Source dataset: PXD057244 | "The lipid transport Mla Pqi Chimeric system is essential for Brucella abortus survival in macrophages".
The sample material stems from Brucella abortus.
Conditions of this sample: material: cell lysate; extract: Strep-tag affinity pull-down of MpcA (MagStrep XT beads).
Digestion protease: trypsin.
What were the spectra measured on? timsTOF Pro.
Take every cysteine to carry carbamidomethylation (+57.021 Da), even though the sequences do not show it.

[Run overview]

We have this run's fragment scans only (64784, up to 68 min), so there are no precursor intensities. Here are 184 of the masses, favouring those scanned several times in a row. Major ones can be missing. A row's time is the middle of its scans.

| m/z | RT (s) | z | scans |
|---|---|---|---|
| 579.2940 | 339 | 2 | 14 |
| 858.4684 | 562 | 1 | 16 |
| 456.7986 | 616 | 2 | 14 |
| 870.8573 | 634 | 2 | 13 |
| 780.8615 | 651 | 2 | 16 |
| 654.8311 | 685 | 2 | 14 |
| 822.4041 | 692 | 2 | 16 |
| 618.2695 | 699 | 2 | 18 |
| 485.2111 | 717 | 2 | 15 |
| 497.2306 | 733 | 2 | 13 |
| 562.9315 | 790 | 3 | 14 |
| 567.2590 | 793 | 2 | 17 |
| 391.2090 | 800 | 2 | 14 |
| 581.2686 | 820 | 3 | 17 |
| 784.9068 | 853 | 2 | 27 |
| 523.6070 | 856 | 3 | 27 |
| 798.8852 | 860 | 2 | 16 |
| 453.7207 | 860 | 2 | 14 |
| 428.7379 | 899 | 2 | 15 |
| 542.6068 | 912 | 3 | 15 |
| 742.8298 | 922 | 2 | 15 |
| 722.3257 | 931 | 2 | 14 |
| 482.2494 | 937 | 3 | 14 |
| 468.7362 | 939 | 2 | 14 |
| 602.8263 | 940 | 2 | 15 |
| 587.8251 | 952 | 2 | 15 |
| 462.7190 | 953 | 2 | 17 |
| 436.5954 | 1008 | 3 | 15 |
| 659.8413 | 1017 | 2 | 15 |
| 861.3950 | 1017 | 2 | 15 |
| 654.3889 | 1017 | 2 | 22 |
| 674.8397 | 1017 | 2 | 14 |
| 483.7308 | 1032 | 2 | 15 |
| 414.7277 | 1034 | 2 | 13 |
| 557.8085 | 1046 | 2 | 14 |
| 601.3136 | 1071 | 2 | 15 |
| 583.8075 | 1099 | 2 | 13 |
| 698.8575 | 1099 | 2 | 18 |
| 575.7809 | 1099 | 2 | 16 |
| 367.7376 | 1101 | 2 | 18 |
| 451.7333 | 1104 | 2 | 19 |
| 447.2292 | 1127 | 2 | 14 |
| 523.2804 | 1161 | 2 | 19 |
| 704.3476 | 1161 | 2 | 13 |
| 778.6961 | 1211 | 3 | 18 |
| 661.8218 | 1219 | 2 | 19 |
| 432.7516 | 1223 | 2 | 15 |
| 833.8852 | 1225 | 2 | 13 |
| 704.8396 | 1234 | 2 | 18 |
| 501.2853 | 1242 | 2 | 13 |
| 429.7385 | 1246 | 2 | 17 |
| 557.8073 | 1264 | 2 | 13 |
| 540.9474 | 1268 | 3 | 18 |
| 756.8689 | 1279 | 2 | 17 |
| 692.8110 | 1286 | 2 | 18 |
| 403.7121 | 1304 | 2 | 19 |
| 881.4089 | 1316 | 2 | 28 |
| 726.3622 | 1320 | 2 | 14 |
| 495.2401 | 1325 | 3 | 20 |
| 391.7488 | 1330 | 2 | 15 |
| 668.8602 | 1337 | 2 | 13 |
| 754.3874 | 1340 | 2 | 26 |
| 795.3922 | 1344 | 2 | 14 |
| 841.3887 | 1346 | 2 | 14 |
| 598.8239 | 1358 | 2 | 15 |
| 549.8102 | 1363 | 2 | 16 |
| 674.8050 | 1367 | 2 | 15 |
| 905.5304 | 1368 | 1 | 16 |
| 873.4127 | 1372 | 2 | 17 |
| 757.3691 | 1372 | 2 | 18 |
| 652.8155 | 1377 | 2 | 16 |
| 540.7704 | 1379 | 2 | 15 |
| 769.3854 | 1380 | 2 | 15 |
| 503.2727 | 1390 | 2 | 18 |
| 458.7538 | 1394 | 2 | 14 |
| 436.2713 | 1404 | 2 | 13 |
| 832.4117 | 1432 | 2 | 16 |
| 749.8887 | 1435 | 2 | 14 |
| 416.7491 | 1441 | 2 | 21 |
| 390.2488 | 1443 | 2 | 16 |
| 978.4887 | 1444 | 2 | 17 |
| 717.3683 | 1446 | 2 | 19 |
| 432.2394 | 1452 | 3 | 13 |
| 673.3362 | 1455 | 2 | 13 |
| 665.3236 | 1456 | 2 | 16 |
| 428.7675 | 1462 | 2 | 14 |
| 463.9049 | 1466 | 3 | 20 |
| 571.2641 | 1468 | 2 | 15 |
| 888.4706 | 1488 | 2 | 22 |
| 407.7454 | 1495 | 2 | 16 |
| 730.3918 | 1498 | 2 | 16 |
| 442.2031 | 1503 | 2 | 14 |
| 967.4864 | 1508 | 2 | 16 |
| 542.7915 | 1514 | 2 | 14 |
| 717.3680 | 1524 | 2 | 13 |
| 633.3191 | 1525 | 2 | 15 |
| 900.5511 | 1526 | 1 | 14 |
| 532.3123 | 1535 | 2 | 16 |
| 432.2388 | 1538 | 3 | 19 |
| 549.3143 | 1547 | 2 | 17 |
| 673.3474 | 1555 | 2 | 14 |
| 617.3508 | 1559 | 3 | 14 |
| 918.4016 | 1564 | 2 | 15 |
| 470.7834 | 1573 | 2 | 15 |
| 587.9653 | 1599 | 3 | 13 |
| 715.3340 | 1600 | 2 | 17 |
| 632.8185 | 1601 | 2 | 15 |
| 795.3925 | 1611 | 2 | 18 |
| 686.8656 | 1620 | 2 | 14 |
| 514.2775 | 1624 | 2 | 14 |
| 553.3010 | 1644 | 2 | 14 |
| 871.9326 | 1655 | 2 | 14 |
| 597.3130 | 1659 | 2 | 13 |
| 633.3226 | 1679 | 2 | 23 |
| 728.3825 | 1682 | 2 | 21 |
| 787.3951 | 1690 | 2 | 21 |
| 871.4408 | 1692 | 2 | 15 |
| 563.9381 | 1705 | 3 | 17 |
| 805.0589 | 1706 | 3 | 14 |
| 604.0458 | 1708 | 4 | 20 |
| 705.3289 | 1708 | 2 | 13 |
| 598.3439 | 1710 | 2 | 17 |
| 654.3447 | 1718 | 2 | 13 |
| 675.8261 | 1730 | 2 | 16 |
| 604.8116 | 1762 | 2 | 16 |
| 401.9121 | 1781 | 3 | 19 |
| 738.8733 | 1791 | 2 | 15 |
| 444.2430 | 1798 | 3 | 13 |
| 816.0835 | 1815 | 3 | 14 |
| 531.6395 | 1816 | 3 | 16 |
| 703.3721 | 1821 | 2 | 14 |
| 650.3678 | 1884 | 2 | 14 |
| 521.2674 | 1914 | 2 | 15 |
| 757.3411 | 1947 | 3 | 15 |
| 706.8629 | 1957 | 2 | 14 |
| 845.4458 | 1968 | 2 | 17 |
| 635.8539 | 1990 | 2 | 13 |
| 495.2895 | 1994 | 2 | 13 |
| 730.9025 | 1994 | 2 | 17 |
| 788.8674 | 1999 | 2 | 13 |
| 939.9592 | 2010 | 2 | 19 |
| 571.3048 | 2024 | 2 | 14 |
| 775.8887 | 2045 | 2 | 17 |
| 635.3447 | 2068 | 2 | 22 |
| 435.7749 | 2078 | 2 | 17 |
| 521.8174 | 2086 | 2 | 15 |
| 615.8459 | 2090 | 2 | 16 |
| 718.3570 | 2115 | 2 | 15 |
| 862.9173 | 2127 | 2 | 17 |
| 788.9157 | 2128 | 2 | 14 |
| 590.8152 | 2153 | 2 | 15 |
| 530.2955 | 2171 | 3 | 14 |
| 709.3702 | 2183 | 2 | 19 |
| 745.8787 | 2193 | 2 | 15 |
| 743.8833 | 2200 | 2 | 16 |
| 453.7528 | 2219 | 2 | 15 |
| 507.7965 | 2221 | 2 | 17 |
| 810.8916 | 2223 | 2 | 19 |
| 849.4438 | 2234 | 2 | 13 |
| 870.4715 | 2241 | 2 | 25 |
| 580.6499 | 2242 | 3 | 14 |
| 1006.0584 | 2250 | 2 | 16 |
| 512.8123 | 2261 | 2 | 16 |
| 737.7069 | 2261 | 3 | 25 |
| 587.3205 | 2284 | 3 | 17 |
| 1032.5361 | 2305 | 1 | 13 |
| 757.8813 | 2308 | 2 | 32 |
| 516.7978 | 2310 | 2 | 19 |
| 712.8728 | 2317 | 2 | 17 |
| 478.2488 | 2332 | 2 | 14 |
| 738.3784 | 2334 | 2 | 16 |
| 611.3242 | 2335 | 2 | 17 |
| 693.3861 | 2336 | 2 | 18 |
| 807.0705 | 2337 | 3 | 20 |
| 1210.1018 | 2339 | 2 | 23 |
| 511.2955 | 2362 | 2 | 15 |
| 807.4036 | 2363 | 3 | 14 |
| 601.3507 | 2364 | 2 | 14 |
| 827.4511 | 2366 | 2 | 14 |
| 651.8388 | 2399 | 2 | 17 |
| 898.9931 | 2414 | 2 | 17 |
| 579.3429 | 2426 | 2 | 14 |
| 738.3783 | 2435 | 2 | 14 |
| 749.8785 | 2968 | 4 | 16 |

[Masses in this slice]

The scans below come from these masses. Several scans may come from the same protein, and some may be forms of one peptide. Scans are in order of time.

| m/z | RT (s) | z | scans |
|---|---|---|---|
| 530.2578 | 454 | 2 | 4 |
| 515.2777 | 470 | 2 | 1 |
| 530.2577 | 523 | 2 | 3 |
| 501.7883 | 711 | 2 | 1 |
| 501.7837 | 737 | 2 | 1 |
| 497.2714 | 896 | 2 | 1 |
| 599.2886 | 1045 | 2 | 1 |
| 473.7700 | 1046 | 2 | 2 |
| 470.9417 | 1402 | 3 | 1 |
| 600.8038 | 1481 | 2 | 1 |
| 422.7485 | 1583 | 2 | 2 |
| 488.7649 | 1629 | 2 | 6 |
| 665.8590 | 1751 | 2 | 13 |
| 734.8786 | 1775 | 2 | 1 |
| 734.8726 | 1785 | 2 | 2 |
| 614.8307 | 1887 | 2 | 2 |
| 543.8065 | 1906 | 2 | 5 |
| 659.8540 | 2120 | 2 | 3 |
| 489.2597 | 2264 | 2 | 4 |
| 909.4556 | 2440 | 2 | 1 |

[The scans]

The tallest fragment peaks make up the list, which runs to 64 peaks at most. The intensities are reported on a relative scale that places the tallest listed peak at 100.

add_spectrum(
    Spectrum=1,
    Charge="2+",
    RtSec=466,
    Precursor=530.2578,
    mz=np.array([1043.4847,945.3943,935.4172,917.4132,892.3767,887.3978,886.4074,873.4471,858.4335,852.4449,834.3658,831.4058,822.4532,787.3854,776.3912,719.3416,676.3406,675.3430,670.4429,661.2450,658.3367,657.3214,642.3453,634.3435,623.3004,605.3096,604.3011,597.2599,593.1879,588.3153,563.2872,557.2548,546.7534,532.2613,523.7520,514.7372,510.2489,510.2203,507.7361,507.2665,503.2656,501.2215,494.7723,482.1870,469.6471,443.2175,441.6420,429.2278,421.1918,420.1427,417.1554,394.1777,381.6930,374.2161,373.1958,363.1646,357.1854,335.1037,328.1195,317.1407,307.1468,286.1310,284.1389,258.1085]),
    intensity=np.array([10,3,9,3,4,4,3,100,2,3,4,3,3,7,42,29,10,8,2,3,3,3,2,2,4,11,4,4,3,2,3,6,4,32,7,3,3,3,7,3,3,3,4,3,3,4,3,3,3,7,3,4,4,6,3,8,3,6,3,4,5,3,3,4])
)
Possible peptides: {"GEPTATEQAR": 0.99}
Fragment annotation: {"374.2161": "y3", "503.2656": "y4", "604.3011": "y5", "675.3430": "y6", "776.3912": "y7", "873.4471": "y8", "557.2548": "b6", "357.1854": "y3-NH3", "657.3214": "y6-H2O"}

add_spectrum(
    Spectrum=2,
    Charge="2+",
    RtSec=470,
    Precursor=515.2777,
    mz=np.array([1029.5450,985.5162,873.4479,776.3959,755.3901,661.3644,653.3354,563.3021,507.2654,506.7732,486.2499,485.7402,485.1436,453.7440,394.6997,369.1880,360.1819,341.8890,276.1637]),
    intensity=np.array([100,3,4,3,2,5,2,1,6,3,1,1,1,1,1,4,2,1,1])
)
Possible peptides: {"RPDVGQTTR": 0.99}
Fragment annotation: {"276.1637": "y2", "661.3644": "y6", "776.3959": "y7", "873.4479": "y8", "369.1880": "b3", "653.3354": "b6", "360.1819": "y3-NH3", "507.2654": "b5-H2O", "1029.5450": "parent"}

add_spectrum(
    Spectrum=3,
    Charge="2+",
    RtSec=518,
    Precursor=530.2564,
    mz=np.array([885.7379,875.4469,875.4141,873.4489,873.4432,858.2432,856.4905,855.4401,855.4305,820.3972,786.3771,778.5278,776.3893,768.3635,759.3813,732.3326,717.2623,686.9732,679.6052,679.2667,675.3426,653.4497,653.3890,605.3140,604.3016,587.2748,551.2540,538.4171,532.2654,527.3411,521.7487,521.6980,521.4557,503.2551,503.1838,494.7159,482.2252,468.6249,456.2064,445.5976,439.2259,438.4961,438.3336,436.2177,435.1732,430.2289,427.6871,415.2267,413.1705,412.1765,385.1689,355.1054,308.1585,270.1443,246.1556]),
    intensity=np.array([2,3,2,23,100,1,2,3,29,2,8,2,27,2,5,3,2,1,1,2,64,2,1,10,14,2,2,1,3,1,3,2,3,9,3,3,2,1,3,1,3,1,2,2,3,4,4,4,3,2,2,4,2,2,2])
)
Same precursor as scan 1. Shared peaks include that scan's y4, y5, y6, y7 and y8.
Possible peptides: {"GEPTATEQAR": 0.99}
Fragment annotation: {"246.1556": "y2", "503.2551": "y4", "604.3016": "y5", "675.3426": "y6", "776.3893": "y7", "873.4432": "y8", "385.1689": "b4", "456.2064": "b5", "587.2748": "y5-NH3", "855.4305": "y8-H2O", "521.7487": "parent-NH3(2+)", "270.1443": "internal PTA"}

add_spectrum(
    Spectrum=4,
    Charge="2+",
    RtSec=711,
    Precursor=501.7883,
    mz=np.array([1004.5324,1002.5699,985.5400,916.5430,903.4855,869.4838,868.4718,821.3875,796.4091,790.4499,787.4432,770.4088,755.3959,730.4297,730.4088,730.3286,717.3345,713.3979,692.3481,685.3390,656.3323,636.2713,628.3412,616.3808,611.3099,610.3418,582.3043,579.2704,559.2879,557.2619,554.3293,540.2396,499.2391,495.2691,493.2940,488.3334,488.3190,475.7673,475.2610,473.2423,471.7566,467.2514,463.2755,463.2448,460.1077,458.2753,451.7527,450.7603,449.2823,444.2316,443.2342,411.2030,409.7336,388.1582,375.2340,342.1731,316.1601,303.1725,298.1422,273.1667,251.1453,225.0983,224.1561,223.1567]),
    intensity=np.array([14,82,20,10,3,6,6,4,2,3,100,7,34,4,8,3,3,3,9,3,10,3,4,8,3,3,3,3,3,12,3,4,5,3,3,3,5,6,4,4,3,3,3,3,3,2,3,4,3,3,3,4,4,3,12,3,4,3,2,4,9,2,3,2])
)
Possible peptides: {"SKGNQLSIR": 0.99}
Fragment annotation: {"375.2340": "y3", "488.3190": "y4", "616.3808": "y5", "730.4297": "y6", "787.4432": "y7", "458.2753": "y8(2+)", "628.3412": "b6", "713.3979": "y6-NH3", "770.4088": "y7-NH3", "610.3418": "b6-H2O", "611.3099": "b6-NH3", "1002.5699": "parent"}

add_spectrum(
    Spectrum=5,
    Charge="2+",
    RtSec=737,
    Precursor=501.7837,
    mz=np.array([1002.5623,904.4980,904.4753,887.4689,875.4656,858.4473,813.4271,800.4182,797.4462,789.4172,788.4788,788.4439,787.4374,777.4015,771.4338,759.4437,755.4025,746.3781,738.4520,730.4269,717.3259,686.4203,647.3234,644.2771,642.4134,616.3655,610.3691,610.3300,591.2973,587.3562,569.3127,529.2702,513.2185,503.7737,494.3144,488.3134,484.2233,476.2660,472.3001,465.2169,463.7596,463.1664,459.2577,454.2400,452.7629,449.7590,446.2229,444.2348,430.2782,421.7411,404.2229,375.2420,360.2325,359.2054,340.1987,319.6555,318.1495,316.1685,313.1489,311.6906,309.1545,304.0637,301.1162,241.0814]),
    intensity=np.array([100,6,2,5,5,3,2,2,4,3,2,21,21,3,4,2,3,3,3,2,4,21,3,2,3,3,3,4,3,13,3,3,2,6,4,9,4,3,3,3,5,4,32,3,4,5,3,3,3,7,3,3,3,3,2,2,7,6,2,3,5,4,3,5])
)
The same precursor as scan 4 and at about the same time. Recurring here: that scan's y3, y4, y5, y6 and y7.
Possible peptides: {"SKGNQLSIR": 0.90}
Fragment annotation: {"375.2420": "y3", "488.3134": "y4", "616.3655": "y5", "730.4269": "y6", "787.4374": "y7", "449.7590": "y8-NH3(2+)", "610.3300": "b6-H2O", "1002.5623": "parent", "788.4439": "y7+i"}

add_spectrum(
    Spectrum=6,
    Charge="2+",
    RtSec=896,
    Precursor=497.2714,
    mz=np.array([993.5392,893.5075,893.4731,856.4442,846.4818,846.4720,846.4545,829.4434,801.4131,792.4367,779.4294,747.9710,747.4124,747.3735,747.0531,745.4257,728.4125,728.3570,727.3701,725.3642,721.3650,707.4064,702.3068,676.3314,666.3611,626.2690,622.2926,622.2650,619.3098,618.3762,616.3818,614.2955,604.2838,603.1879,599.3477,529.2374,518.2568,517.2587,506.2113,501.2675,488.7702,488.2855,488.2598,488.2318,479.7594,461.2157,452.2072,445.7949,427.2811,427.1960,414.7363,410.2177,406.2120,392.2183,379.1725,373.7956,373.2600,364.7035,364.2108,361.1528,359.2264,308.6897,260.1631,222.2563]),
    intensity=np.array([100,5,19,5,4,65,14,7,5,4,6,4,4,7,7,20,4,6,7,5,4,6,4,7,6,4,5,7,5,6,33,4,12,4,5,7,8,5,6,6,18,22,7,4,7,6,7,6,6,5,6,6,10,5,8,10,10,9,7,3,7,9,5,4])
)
Possible peptides: {"FTEKDVVR": 0.99}
Fragment annotation: {"373.2600": "y3", "488.2855": "y4", "616.3818": "y5", "745.4257": "y6", "846.4720": "y7", "410.2177": "b7(2+)", "364.2108": "y6-H2O(2+)", "364.7035": "y6-NH3(2+)", "829.4434": "y7-NH3", "414.7363": "y7-H2O(2+)", "801.4131": "b7-H2O", "993.5392": "parent"}

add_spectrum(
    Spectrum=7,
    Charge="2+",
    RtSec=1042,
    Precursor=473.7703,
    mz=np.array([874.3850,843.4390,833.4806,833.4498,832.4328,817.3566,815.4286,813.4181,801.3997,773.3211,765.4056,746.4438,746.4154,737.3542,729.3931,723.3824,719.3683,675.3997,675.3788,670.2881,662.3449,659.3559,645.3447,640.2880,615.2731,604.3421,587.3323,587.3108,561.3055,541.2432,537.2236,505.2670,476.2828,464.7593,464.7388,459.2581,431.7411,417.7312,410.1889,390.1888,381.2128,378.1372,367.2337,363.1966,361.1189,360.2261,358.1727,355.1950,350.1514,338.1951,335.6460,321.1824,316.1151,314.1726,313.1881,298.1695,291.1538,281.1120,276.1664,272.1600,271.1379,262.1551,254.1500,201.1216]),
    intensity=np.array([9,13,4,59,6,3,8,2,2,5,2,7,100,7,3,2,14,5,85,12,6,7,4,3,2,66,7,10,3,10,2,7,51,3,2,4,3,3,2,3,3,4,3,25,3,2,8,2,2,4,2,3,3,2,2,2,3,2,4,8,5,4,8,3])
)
Possible peptides: {"LSAAQISTR": 0.99}
Fragment annotation: {"276.1664": "y2", "363.1966": "y3", "476.2828": "y4", "604.3421": "y5", "675.3788": "y6", "338.1951": "y6(2+)", "746.4154": "y7", "833.4498": "y8", "201.1216": "b2", "272.1600": "b3", "459.2581": "y4-NH3", "587.3108": "y5-NH3", "729.3931": "y7-NH3", "815.4286": "y8-H2O", "254.1500": "b3-H2O", "464.7593": "parent-H2O(2+)", "271.1379": "internal AAQ", "313.1881": "internal AQI", "358.1727": "internal SAAQ"}

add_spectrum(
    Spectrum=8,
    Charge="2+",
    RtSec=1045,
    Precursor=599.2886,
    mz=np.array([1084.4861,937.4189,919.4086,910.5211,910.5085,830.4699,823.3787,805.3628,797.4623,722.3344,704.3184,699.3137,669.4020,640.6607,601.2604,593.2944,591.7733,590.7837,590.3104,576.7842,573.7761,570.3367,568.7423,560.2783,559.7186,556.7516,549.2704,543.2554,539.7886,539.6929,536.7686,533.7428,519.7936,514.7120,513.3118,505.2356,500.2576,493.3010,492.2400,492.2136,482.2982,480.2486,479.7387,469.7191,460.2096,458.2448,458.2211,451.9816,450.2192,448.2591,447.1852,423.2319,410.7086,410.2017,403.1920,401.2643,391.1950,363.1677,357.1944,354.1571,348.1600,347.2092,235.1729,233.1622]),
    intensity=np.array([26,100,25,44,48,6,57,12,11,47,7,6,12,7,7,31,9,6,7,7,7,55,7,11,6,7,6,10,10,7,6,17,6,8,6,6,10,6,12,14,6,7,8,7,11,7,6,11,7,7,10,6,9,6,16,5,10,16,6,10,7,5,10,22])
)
Possible peptides: {"IFNTETTTDR": 0.99}
Fragment annotation: {"391.1950": "y3", "492.2400": "y4", "593.2944": "y5", "722.3344": "y6", "823.3787": "y7", "937.4189": "y8", "1084.4861": "y9", "704.3184": "y6-H2O", "805.3628": "y7-H2O", "403.1920": "y7-H2O(2+)", "919.4086": "y8-H2O", "460.2096": "y8-H2O(2+)", "533.7428": "y9-H2O(2+)", "357.1944": "b3-H2O", "458.2448": "b4-H2O", "233.1622": "a2", "347.2092": "a3", "590.7837": "parent-NH3(2+)", "363.1677": "internal FNT"}

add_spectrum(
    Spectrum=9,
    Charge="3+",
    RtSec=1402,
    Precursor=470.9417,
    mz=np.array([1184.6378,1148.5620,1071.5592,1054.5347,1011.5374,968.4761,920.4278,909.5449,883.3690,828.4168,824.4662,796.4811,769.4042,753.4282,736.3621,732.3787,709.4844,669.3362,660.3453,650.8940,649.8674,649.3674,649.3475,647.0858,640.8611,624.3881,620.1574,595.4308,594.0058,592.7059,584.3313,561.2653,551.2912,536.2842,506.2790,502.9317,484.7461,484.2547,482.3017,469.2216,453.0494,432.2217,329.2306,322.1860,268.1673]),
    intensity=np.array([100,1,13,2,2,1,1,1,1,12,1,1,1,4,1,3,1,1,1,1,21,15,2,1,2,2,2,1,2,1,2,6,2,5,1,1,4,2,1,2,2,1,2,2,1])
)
Possible peptides: {"IILSRPAVEAGER": 0.99}
Fragment annotation: {"432.2217": "y4", "561.2653": "y5", "828.4168": "y8", "1071.5592": "y10", "536.2842": "y10(2+)", "1184.6378": "y11", "649.3674": "y12(2+)", "484.2547": "y9-NH3(2+)", "1054.5347": "y10-NH3", "268.1673": "internal PAV", "649.8674": "y12(2+)+i"}

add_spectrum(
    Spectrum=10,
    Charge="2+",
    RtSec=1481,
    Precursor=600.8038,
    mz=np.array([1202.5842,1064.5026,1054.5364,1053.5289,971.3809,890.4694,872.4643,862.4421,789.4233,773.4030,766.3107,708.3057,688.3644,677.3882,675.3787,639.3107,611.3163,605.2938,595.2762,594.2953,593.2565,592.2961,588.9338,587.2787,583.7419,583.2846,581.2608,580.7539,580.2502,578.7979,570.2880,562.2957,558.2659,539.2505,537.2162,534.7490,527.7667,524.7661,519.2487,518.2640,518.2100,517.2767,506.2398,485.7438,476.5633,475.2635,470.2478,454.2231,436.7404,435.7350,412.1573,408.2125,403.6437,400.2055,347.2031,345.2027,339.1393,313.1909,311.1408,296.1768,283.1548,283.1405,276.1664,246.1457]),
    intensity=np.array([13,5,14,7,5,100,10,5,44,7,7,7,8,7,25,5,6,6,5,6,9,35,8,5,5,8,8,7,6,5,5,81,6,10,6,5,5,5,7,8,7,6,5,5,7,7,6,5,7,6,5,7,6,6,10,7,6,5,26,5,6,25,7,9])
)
Possible peptides: {"FYTNLSQATR": 0.99}
Fragment annotation: {"276.1664": "y2", "347.2031": "y3", "475.2635": "y4", "562.2957": "y5", "675.3787": "y6", "789.4233": "y7", "890.4694": "y8", "1053.5289": "y9", "311.1408": "b2", "639.3107": "b5", "872.4643": "y8-H2O", "518.2640": "y9-H2O(2+)", "283.1405": "a2", "611.3163": "a5", "592.2961": "parent-NH3(2+)"}

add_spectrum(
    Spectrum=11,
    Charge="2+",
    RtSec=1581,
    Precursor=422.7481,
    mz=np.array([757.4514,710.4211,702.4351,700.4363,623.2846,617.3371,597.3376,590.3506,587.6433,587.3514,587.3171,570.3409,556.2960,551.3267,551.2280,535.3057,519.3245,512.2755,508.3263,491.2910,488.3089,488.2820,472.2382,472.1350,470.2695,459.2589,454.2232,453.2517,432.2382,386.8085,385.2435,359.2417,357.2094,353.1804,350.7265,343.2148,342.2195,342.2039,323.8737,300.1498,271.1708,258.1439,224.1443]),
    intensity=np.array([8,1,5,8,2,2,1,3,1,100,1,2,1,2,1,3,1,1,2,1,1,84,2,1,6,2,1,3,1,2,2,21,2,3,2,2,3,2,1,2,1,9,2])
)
Possible peptides: {"SGLVEALR": 0.99}
Fragment annotation: {"359.2417": "y3", "488.2820": "y4", "587.3514": "y5", "700.4363": "y6", "350.7265": "y6(2+)", "757.4514": "y7", "258.1439": "b3", "357.2094": "b4", "342.2195": "y3-NH3", "470.2695": "y4-H2O", "342.2039": "y6-NH3(2+)"}

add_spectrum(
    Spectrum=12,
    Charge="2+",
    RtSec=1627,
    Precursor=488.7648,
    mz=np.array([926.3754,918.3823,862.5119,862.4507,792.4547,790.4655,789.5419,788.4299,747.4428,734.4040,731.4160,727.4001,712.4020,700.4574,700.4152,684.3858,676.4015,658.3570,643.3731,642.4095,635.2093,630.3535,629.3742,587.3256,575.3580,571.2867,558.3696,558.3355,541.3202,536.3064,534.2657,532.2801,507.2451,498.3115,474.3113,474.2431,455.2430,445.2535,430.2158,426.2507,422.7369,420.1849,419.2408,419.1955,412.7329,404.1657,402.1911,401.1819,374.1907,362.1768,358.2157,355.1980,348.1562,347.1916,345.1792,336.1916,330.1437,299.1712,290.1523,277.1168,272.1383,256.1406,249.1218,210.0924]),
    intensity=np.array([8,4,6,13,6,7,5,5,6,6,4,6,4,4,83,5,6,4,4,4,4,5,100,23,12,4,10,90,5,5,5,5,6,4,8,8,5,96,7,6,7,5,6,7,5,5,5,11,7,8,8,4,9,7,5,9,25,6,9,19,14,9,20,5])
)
Possible peptides: {"EFAALGVNR": 0.99}
Fragment annotation: {"445.2535": "y4", "558.3355": "y5", "629.3742": "y6", "700.4152": "y7", "277.1168": "b2", "348.1562": "b3", "419.1955": "b4", "532.2801": "b5", "272.1383": "y2-NH3", "330.1437": "b3-H2O", "401.1819": "b4-H2O", "571.2867": "b6-H2O", "249.1218": "a2", "290.1523": "internal FAA"}

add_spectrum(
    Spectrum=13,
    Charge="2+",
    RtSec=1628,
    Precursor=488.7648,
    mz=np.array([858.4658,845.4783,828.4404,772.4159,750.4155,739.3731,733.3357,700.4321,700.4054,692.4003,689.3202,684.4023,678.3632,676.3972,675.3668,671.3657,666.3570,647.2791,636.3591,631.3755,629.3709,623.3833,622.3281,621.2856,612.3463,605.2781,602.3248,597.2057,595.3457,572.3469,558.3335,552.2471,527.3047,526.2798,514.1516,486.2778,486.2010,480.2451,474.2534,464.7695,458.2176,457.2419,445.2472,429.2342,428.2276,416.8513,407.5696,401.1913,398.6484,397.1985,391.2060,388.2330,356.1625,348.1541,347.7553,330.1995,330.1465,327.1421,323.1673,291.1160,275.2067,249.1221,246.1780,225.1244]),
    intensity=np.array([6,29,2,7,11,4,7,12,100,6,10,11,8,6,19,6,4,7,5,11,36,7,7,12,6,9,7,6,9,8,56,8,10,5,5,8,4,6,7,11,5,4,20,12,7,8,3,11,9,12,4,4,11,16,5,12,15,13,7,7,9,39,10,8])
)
Same precursor as scan 12 and at about the same time. Recurring here: scan 12's b3, y4, y5, y6 and y7.
Possible peptides: {"EFAALGVNR": 0.99}
Fragment annotation: {"388.2330": "y3", "445.2472": "y4", "558.3335": "y5", "629.3709": "y6", "700.4054": "y7", "348.1541": "b3", "428.2276": "y4-NH3", "612.3463": "y6-NH3", "330.1465": "b3-H2O", "249.1221": "a2", "480.2451": "parent-NH3(2+)"}

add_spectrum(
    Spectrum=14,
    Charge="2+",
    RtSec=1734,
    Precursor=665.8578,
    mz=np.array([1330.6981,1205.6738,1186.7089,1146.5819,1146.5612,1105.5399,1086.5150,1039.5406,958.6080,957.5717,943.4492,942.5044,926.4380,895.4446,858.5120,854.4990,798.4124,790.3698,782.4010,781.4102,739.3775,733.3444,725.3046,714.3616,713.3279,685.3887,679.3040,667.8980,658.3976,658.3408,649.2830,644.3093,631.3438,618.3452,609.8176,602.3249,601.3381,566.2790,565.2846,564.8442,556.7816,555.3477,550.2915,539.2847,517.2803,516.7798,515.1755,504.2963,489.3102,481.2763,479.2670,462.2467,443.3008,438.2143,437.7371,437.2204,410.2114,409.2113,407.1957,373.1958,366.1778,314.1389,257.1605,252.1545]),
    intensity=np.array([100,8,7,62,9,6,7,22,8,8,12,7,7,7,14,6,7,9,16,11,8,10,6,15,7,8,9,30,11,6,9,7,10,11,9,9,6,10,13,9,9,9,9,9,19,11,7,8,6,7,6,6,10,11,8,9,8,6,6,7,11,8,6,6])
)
Possible peptides: {"ALDHLYETLQK": 0.99}
Fragment annotation: {"489.3102": "y4", "618.3452": "y5", "781.4102": "y6", "1146.5819": "y9", "437.2204": "b4", "550.2915": "b5", "943.4492": "b8", "257.1605": "y2-H2O", "565.2846": "y9-NH3(2+)", "1330.6981": "parent"}

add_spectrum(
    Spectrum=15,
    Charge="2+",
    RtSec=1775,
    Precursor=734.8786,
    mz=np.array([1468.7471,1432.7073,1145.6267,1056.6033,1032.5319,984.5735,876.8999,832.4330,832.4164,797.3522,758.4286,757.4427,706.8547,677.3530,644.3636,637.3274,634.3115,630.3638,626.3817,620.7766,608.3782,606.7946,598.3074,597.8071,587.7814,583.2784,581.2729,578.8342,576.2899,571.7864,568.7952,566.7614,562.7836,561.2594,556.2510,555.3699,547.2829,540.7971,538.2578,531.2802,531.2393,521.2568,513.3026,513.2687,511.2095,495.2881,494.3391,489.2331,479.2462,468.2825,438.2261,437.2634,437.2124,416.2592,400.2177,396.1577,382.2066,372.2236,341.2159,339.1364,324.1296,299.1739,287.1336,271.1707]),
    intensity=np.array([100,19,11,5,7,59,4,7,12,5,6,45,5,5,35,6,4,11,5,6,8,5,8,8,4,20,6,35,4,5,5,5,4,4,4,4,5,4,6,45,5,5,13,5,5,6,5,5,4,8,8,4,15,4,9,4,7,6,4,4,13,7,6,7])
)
Possible peptides: {"GHELTVSDVDGALR": 0.99}
Fragment annotation: {"416.2592": "y4", "531.2802": "y5", "630.3638": "y6", "832.4164": "y8", "1032.5319": "y10", "1145.6267": "y11", "324.1296": "b3", "437.2124": "b4", "538.2578": "b5", "637.3274": "b6", "513.2687": "y5-H2O"}

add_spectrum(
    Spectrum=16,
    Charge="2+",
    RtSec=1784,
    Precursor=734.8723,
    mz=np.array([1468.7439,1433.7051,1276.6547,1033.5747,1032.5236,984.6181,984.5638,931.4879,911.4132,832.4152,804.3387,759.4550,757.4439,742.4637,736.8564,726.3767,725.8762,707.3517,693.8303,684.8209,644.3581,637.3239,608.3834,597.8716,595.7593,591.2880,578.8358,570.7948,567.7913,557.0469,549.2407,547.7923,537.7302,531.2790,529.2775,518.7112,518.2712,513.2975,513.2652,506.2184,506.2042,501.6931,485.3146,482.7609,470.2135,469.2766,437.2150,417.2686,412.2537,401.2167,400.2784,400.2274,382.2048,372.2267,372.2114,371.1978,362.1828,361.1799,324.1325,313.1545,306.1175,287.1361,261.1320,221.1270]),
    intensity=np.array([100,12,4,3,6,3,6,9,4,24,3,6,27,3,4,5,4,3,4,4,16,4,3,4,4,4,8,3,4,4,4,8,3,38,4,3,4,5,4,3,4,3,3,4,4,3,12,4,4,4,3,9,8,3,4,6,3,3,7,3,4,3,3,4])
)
Same precursor as scan 15 and at about the same time. Shared peaks include scan 15's b3, b4, b6, y5, y8 and y10.
Possible peptides: {"GHELTVSDVDGALR": 0.90}
Fragment annotation: {"531.2790": "y5", "832.4152": "y8", "931.4879": "y9", "1032.5236": "y10", "324.1325": "b3", "437.2150": "b4", "637.3239": "b6", "306.1175": "b3-H2O", "725.8762": "parent-H2O(2+)", "1468.7439": "parent", "726.3767": "parent-H2O(2+)+i"}

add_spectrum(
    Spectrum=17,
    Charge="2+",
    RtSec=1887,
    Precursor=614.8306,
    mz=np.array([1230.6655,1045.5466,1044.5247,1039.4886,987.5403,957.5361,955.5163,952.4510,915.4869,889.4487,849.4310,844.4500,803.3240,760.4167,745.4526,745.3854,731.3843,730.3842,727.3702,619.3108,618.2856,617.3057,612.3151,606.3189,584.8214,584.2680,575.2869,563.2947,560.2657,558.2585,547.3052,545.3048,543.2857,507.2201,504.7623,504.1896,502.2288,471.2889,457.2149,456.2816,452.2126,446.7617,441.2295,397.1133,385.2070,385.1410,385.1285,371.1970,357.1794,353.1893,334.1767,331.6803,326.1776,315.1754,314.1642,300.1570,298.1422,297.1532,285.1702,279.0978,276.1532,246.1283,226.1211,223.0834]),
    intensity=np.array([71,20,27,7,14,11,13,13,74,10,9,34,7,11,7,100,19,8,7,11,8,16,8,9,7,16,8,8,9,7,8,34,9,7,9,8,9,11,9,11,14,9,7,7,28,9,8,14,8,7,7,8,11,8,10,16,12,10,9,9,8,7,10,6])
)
Possible peptides: {"ALEAVEAELQR": 0.99}
Fragment annotation: {"545.3048": "y4", "745.3854": "y6", "844.4500": "y7", "915.4869": "y8", "1044.5247": "y9", "385.2070": "b4", "300.1570": "y5-NH3(2+)", "727.3702": "y6-H2O", "606.3189": "parent-NH3(2+)"}

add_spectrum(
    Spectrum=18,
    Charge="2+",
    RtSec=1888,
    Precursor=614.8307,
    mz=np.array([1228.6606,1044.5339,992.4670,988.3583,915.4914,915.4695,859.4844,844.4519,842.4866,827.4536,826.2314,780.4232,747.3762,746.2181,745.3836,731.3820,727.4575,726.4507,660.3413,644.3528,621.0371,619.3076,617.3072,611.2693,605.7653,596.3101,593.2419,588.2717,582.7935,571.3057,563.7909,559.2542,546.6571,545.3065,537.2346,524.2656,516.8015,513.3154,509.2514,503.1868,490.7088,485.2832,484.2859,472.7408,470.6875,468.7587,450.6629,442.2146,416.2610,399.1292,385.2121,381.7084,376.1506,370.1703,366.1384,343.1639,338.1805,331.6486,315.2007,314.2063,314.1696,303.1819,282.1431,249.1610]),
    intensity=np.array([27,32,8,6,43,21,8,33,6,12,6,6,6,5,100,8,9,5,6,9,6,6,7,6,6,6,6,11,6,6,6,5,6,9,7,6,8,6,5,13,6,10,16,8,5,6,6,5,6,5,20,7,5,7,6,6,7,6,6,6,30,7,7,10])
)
The same precursor as scan 17 and at about the same time. The peaks in common include scan 17's b4, y4, y6, y7, y8 and y9.
Possible peptides: {"ALEAVEAELQR": 0.99}
Fragment annotation: {"303.1819": "y2", "416.2610": "y3", "545.3065": "y4", "745.3836": "y6", "844.4519": "y7", "915.4914": "y8", "1044.5339": "y9", "314.1696": "b3", "385.2121": "b4", "484.2859": "b5", "1228.6606": "parent"}

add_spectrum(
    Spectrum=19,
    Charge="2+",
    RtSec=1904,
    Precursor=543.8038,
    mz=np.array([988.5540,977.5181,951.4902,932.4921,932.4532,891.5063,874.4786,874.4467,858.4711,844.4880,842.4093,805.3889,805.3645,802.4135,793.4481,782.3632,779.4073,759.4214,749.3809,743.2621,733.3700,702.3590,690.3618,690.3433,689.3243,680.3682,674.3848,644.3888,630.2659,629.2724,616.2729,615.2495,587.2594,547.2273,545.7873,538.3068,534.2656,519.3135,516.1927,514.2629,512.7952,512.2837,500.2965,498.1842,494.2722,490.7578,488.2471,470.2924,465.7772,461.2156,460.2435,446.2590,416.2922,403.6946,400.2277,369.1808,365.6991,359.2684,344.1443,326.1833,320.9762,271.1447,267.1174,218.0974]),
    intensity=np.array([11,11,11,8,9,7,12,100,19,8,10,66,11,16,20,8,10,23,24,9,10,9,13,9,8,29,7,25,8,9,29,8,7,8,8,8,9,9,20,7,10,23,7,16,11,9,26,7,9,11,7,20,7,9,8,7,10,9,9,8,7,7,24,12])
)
Possible peptides: {"VLDDVEGVIK": 0.99}
Fragment annotation: {"359.2684": "y3", "416.2922": "y4", "644.3888": "y6", "759.4214": "y7", "874.4467": "y8", "494.2722": "y9(2+)"}

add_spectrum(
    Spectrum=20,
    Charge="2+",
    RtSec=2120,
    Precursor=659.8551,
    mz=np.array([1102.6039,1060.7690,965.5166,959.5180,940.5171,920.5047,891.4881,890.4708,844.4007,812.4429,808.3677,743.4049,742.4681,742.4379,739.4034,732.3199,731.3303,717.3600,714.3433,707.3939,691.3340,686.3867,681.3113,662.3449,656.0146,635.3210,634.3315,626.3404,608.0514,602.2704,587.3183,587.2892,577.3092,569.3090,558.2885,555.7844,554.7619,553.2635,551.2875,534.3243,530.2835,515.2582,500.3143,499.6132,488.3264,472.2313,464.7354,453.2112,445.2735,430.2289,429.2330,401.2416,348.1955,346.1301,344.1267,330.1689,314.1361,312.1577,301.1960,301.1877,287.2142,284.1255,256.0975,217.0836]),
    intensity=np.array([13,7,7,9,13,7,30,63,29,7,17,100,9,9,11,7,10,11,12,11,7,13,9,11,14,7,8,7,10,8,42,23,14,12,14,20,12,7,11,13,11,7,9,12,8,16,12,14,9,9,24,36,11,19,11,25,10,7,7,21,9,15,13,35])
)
Possible peptides: {"SELVFGVGPAGTGK": 0.99}
Fragment annotation: {"530.2835": "y6", "587.3183": "y7", "686.3867": "y8", "743.4049": "y9", "890.4708": "y10", "1102.6039": "y12", "217.0836": "b2", "330.1689": "b3", "429.2330": "b4", "569.3090": "y7-H2O", "312.1577": "b3-H2O", "558.2885": "b5-H2O", "401.2416": "a4"}

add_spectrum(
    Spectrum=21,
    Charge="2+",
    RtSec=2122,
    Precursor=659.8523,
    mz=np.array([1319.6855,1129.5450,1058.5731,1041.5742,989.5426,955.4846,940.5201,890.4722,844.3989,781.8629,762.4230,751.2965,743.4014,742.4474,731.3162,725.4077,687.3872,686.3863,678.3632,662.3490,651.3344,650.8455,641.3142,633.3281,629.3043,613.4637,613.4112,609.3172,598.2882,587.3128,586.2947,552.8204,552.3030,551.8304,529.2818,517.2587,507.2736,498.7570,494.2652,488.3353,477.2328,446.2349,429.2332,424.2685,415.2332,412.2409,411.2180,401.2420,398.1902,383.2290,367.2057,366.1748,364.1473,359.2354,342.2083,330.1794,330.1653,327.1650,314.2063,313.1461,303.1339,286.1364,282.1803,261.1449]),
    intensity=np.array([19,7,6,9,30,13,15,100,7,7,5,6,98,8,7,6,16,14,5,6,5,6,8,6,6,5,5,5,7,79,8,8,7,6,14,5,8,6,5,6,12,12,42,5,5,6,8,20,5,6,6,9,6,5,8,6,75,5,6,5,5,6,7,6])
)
The same precursor as scan 20 and at about the same time. Recurring here: scan 20's b3, b4, y7, y8, y9 and y10.
Possible peptides: {"SELVFGVGPAGTGK": 0.90}
Fragment annotation: {"587.3128": "y7", "686.3863": "y8", "743.4014": "y9", "890.4722": "y10", "989.5426": "y11", "330.1653": "b3", "429.2332": "b4", "633.3281": "b6", "415.2332": "y5-H2O", "411.2180": "b4-H2O", "401.2420": "a4", "650.8455": "parent-H2O(2+)", "651.3344": "parent-NH3(2+)", "327.1650": "internal PAGT"}

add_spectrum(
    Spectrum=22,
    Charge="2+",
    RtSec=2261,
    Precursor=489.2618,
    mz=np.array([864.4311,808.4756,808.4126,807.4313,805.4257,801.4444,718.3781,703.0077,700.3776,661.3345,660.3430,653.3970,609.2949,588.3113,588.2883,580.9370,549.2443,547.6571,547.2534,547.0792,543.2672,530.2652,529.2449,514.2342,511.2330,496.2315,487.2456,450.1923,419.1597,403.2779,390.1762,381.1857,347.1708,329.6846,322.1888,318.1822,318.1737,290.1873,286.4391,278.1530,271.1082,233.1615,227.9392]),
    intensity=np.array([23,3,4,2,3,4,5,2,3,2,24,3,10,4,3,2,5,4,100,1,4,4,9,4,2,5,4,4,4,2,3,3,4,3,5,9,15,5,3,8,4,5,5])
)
Possible peptides: {"LGFLPGDMK": 0.99}
Fragment annotation: {"278.1530": "y2", "547.2534": "y5", "660.3430": "y6", "864.4311": "y8", "318.1822": "b3", "700.3776": "b7", "529.2449": "y5-H2O", "290.1873": "a3"}

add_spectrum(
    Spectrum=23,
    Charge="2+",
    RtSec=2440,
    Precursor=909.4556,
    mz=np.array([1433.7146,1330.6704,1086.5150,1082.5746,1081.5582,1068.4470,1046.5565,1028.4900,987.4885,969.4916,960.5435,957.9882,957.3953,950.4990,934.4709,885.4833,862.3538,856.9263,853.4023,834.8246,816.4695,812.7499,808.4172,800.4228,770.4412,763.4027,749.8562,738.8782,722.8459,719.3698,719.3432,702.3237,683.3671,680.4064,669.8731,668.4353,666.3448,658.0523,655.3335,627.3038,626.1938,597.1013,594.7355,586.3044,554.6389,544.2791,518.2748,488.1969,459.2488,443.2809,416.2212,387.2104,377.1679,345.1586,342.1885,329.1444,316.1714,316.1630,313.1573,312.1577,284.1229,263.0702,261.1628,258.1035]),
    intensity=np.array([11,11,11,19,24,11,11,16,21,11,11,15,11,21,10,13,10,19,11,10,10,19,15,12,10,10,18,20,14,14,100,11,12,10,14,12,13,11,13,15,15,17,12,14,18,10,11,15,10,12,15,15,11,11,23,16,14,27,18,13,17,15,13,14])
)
Possible peptides: {"MAIAAADQLTLPTMENK": 0.90}
Fragment annotation: {"719.3432": "y6", "1046.5565": "y9", "808.4172": "y15(2+)", "316.1714": "b3", "387.2104": "b4", "702.3237": "y6-NH3", "969.4916": "b10-NH3", "1081.5582": "b11-H2O", "1082.5746": "b11-NH3"}

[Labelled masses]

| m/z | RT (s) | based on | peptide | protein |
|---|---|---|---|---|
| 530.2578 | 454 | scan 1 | GEPTATEQAR | PhoH-like protein (Q57AB0) |
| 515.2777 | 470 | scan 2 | RPDVGQTTR | metF |
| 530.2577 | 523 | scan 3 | GEPTATEQAR | PhoH-like protein (Q57AB0) |
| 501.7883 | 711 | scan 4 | SKGNQLSIR | PhoH-like protein (Q57AB0) |
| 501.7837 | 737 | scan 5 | SKGNQLSIR | PhoH-like protein (Q57AB0) |
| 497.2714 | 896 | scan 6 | FTEKDVVR | PhoH-like protein (Q57AB0) |
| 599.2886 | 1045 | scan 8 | IFNTETTTDR | glnE |
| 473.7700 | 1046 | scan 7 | LSAAQISTR | PhoH-like protein (Q57AB0) |
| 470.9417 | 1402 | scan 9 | IILSRPAVEAGER | PhoH-like protein (Q57AB0) |
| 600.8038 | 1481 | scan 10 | FYTNLSQATR | glnE |
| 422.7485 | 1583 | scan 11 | SGLVEALR | PhoH-like protein (Q57AB0) |
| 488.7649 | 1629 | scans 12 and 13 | EFAALGVNR | metF |
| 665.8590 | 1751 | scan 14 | ALDHLYETLQK | PhoH-like protein (Q57AB0) |
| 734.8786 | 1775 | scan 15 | GHELTVSDVDGALR | PhoH-like protein (Q57AB0) |
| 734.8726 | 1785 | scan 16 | GHELTVSDVDGALR | PhoH-like protein (Q57AB0) |
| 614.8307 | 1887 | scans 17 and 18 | ALEAVEAELQR | glnE |
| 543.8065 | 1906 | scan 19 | VLDDVEGVIK | PhoH-like protein (Q57AB0) |
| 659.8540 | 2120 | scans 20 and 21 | SELVFGVGPAGTGK | PhoH-like protein (Q57AB0) |
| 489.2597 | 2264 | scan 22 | LGFLPGDMK | PhoH-like protein (Q57AB0) |
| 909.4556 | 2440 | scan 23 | MAIAAADQLTLPTMENK | PhoH-like protein (Q57AB0) |

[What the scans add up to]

- Scans 1, 3, 4, 5, 6, 7, 9, 11, 14, 15, 16, 19, 20, 21, 22 and 23: 12 peptides of PhoH-like protein (BruAb1_2128, Q57AB0). These scans cover residues 38-56, 58-99, 102-110, 131-144, 164-185, 278-295 and 298-305 of its 327 residues.
- Scans 2, 12 and 13: 2 peptides of Methylenetetrahydrofolate reductase (metF, Q57C59). These scans cover residues 9-17 and 98-106 of its 303 residues.
- Scans 8, 10, 17 and 18: 3 peptides of Bifunctional glutamine synthetase adenylyltransferase/adenylyl-removing enzyme (glnE, Q57EC6). These scans cover residues 23-32, 567-577 and 806-815 of its 871 residues.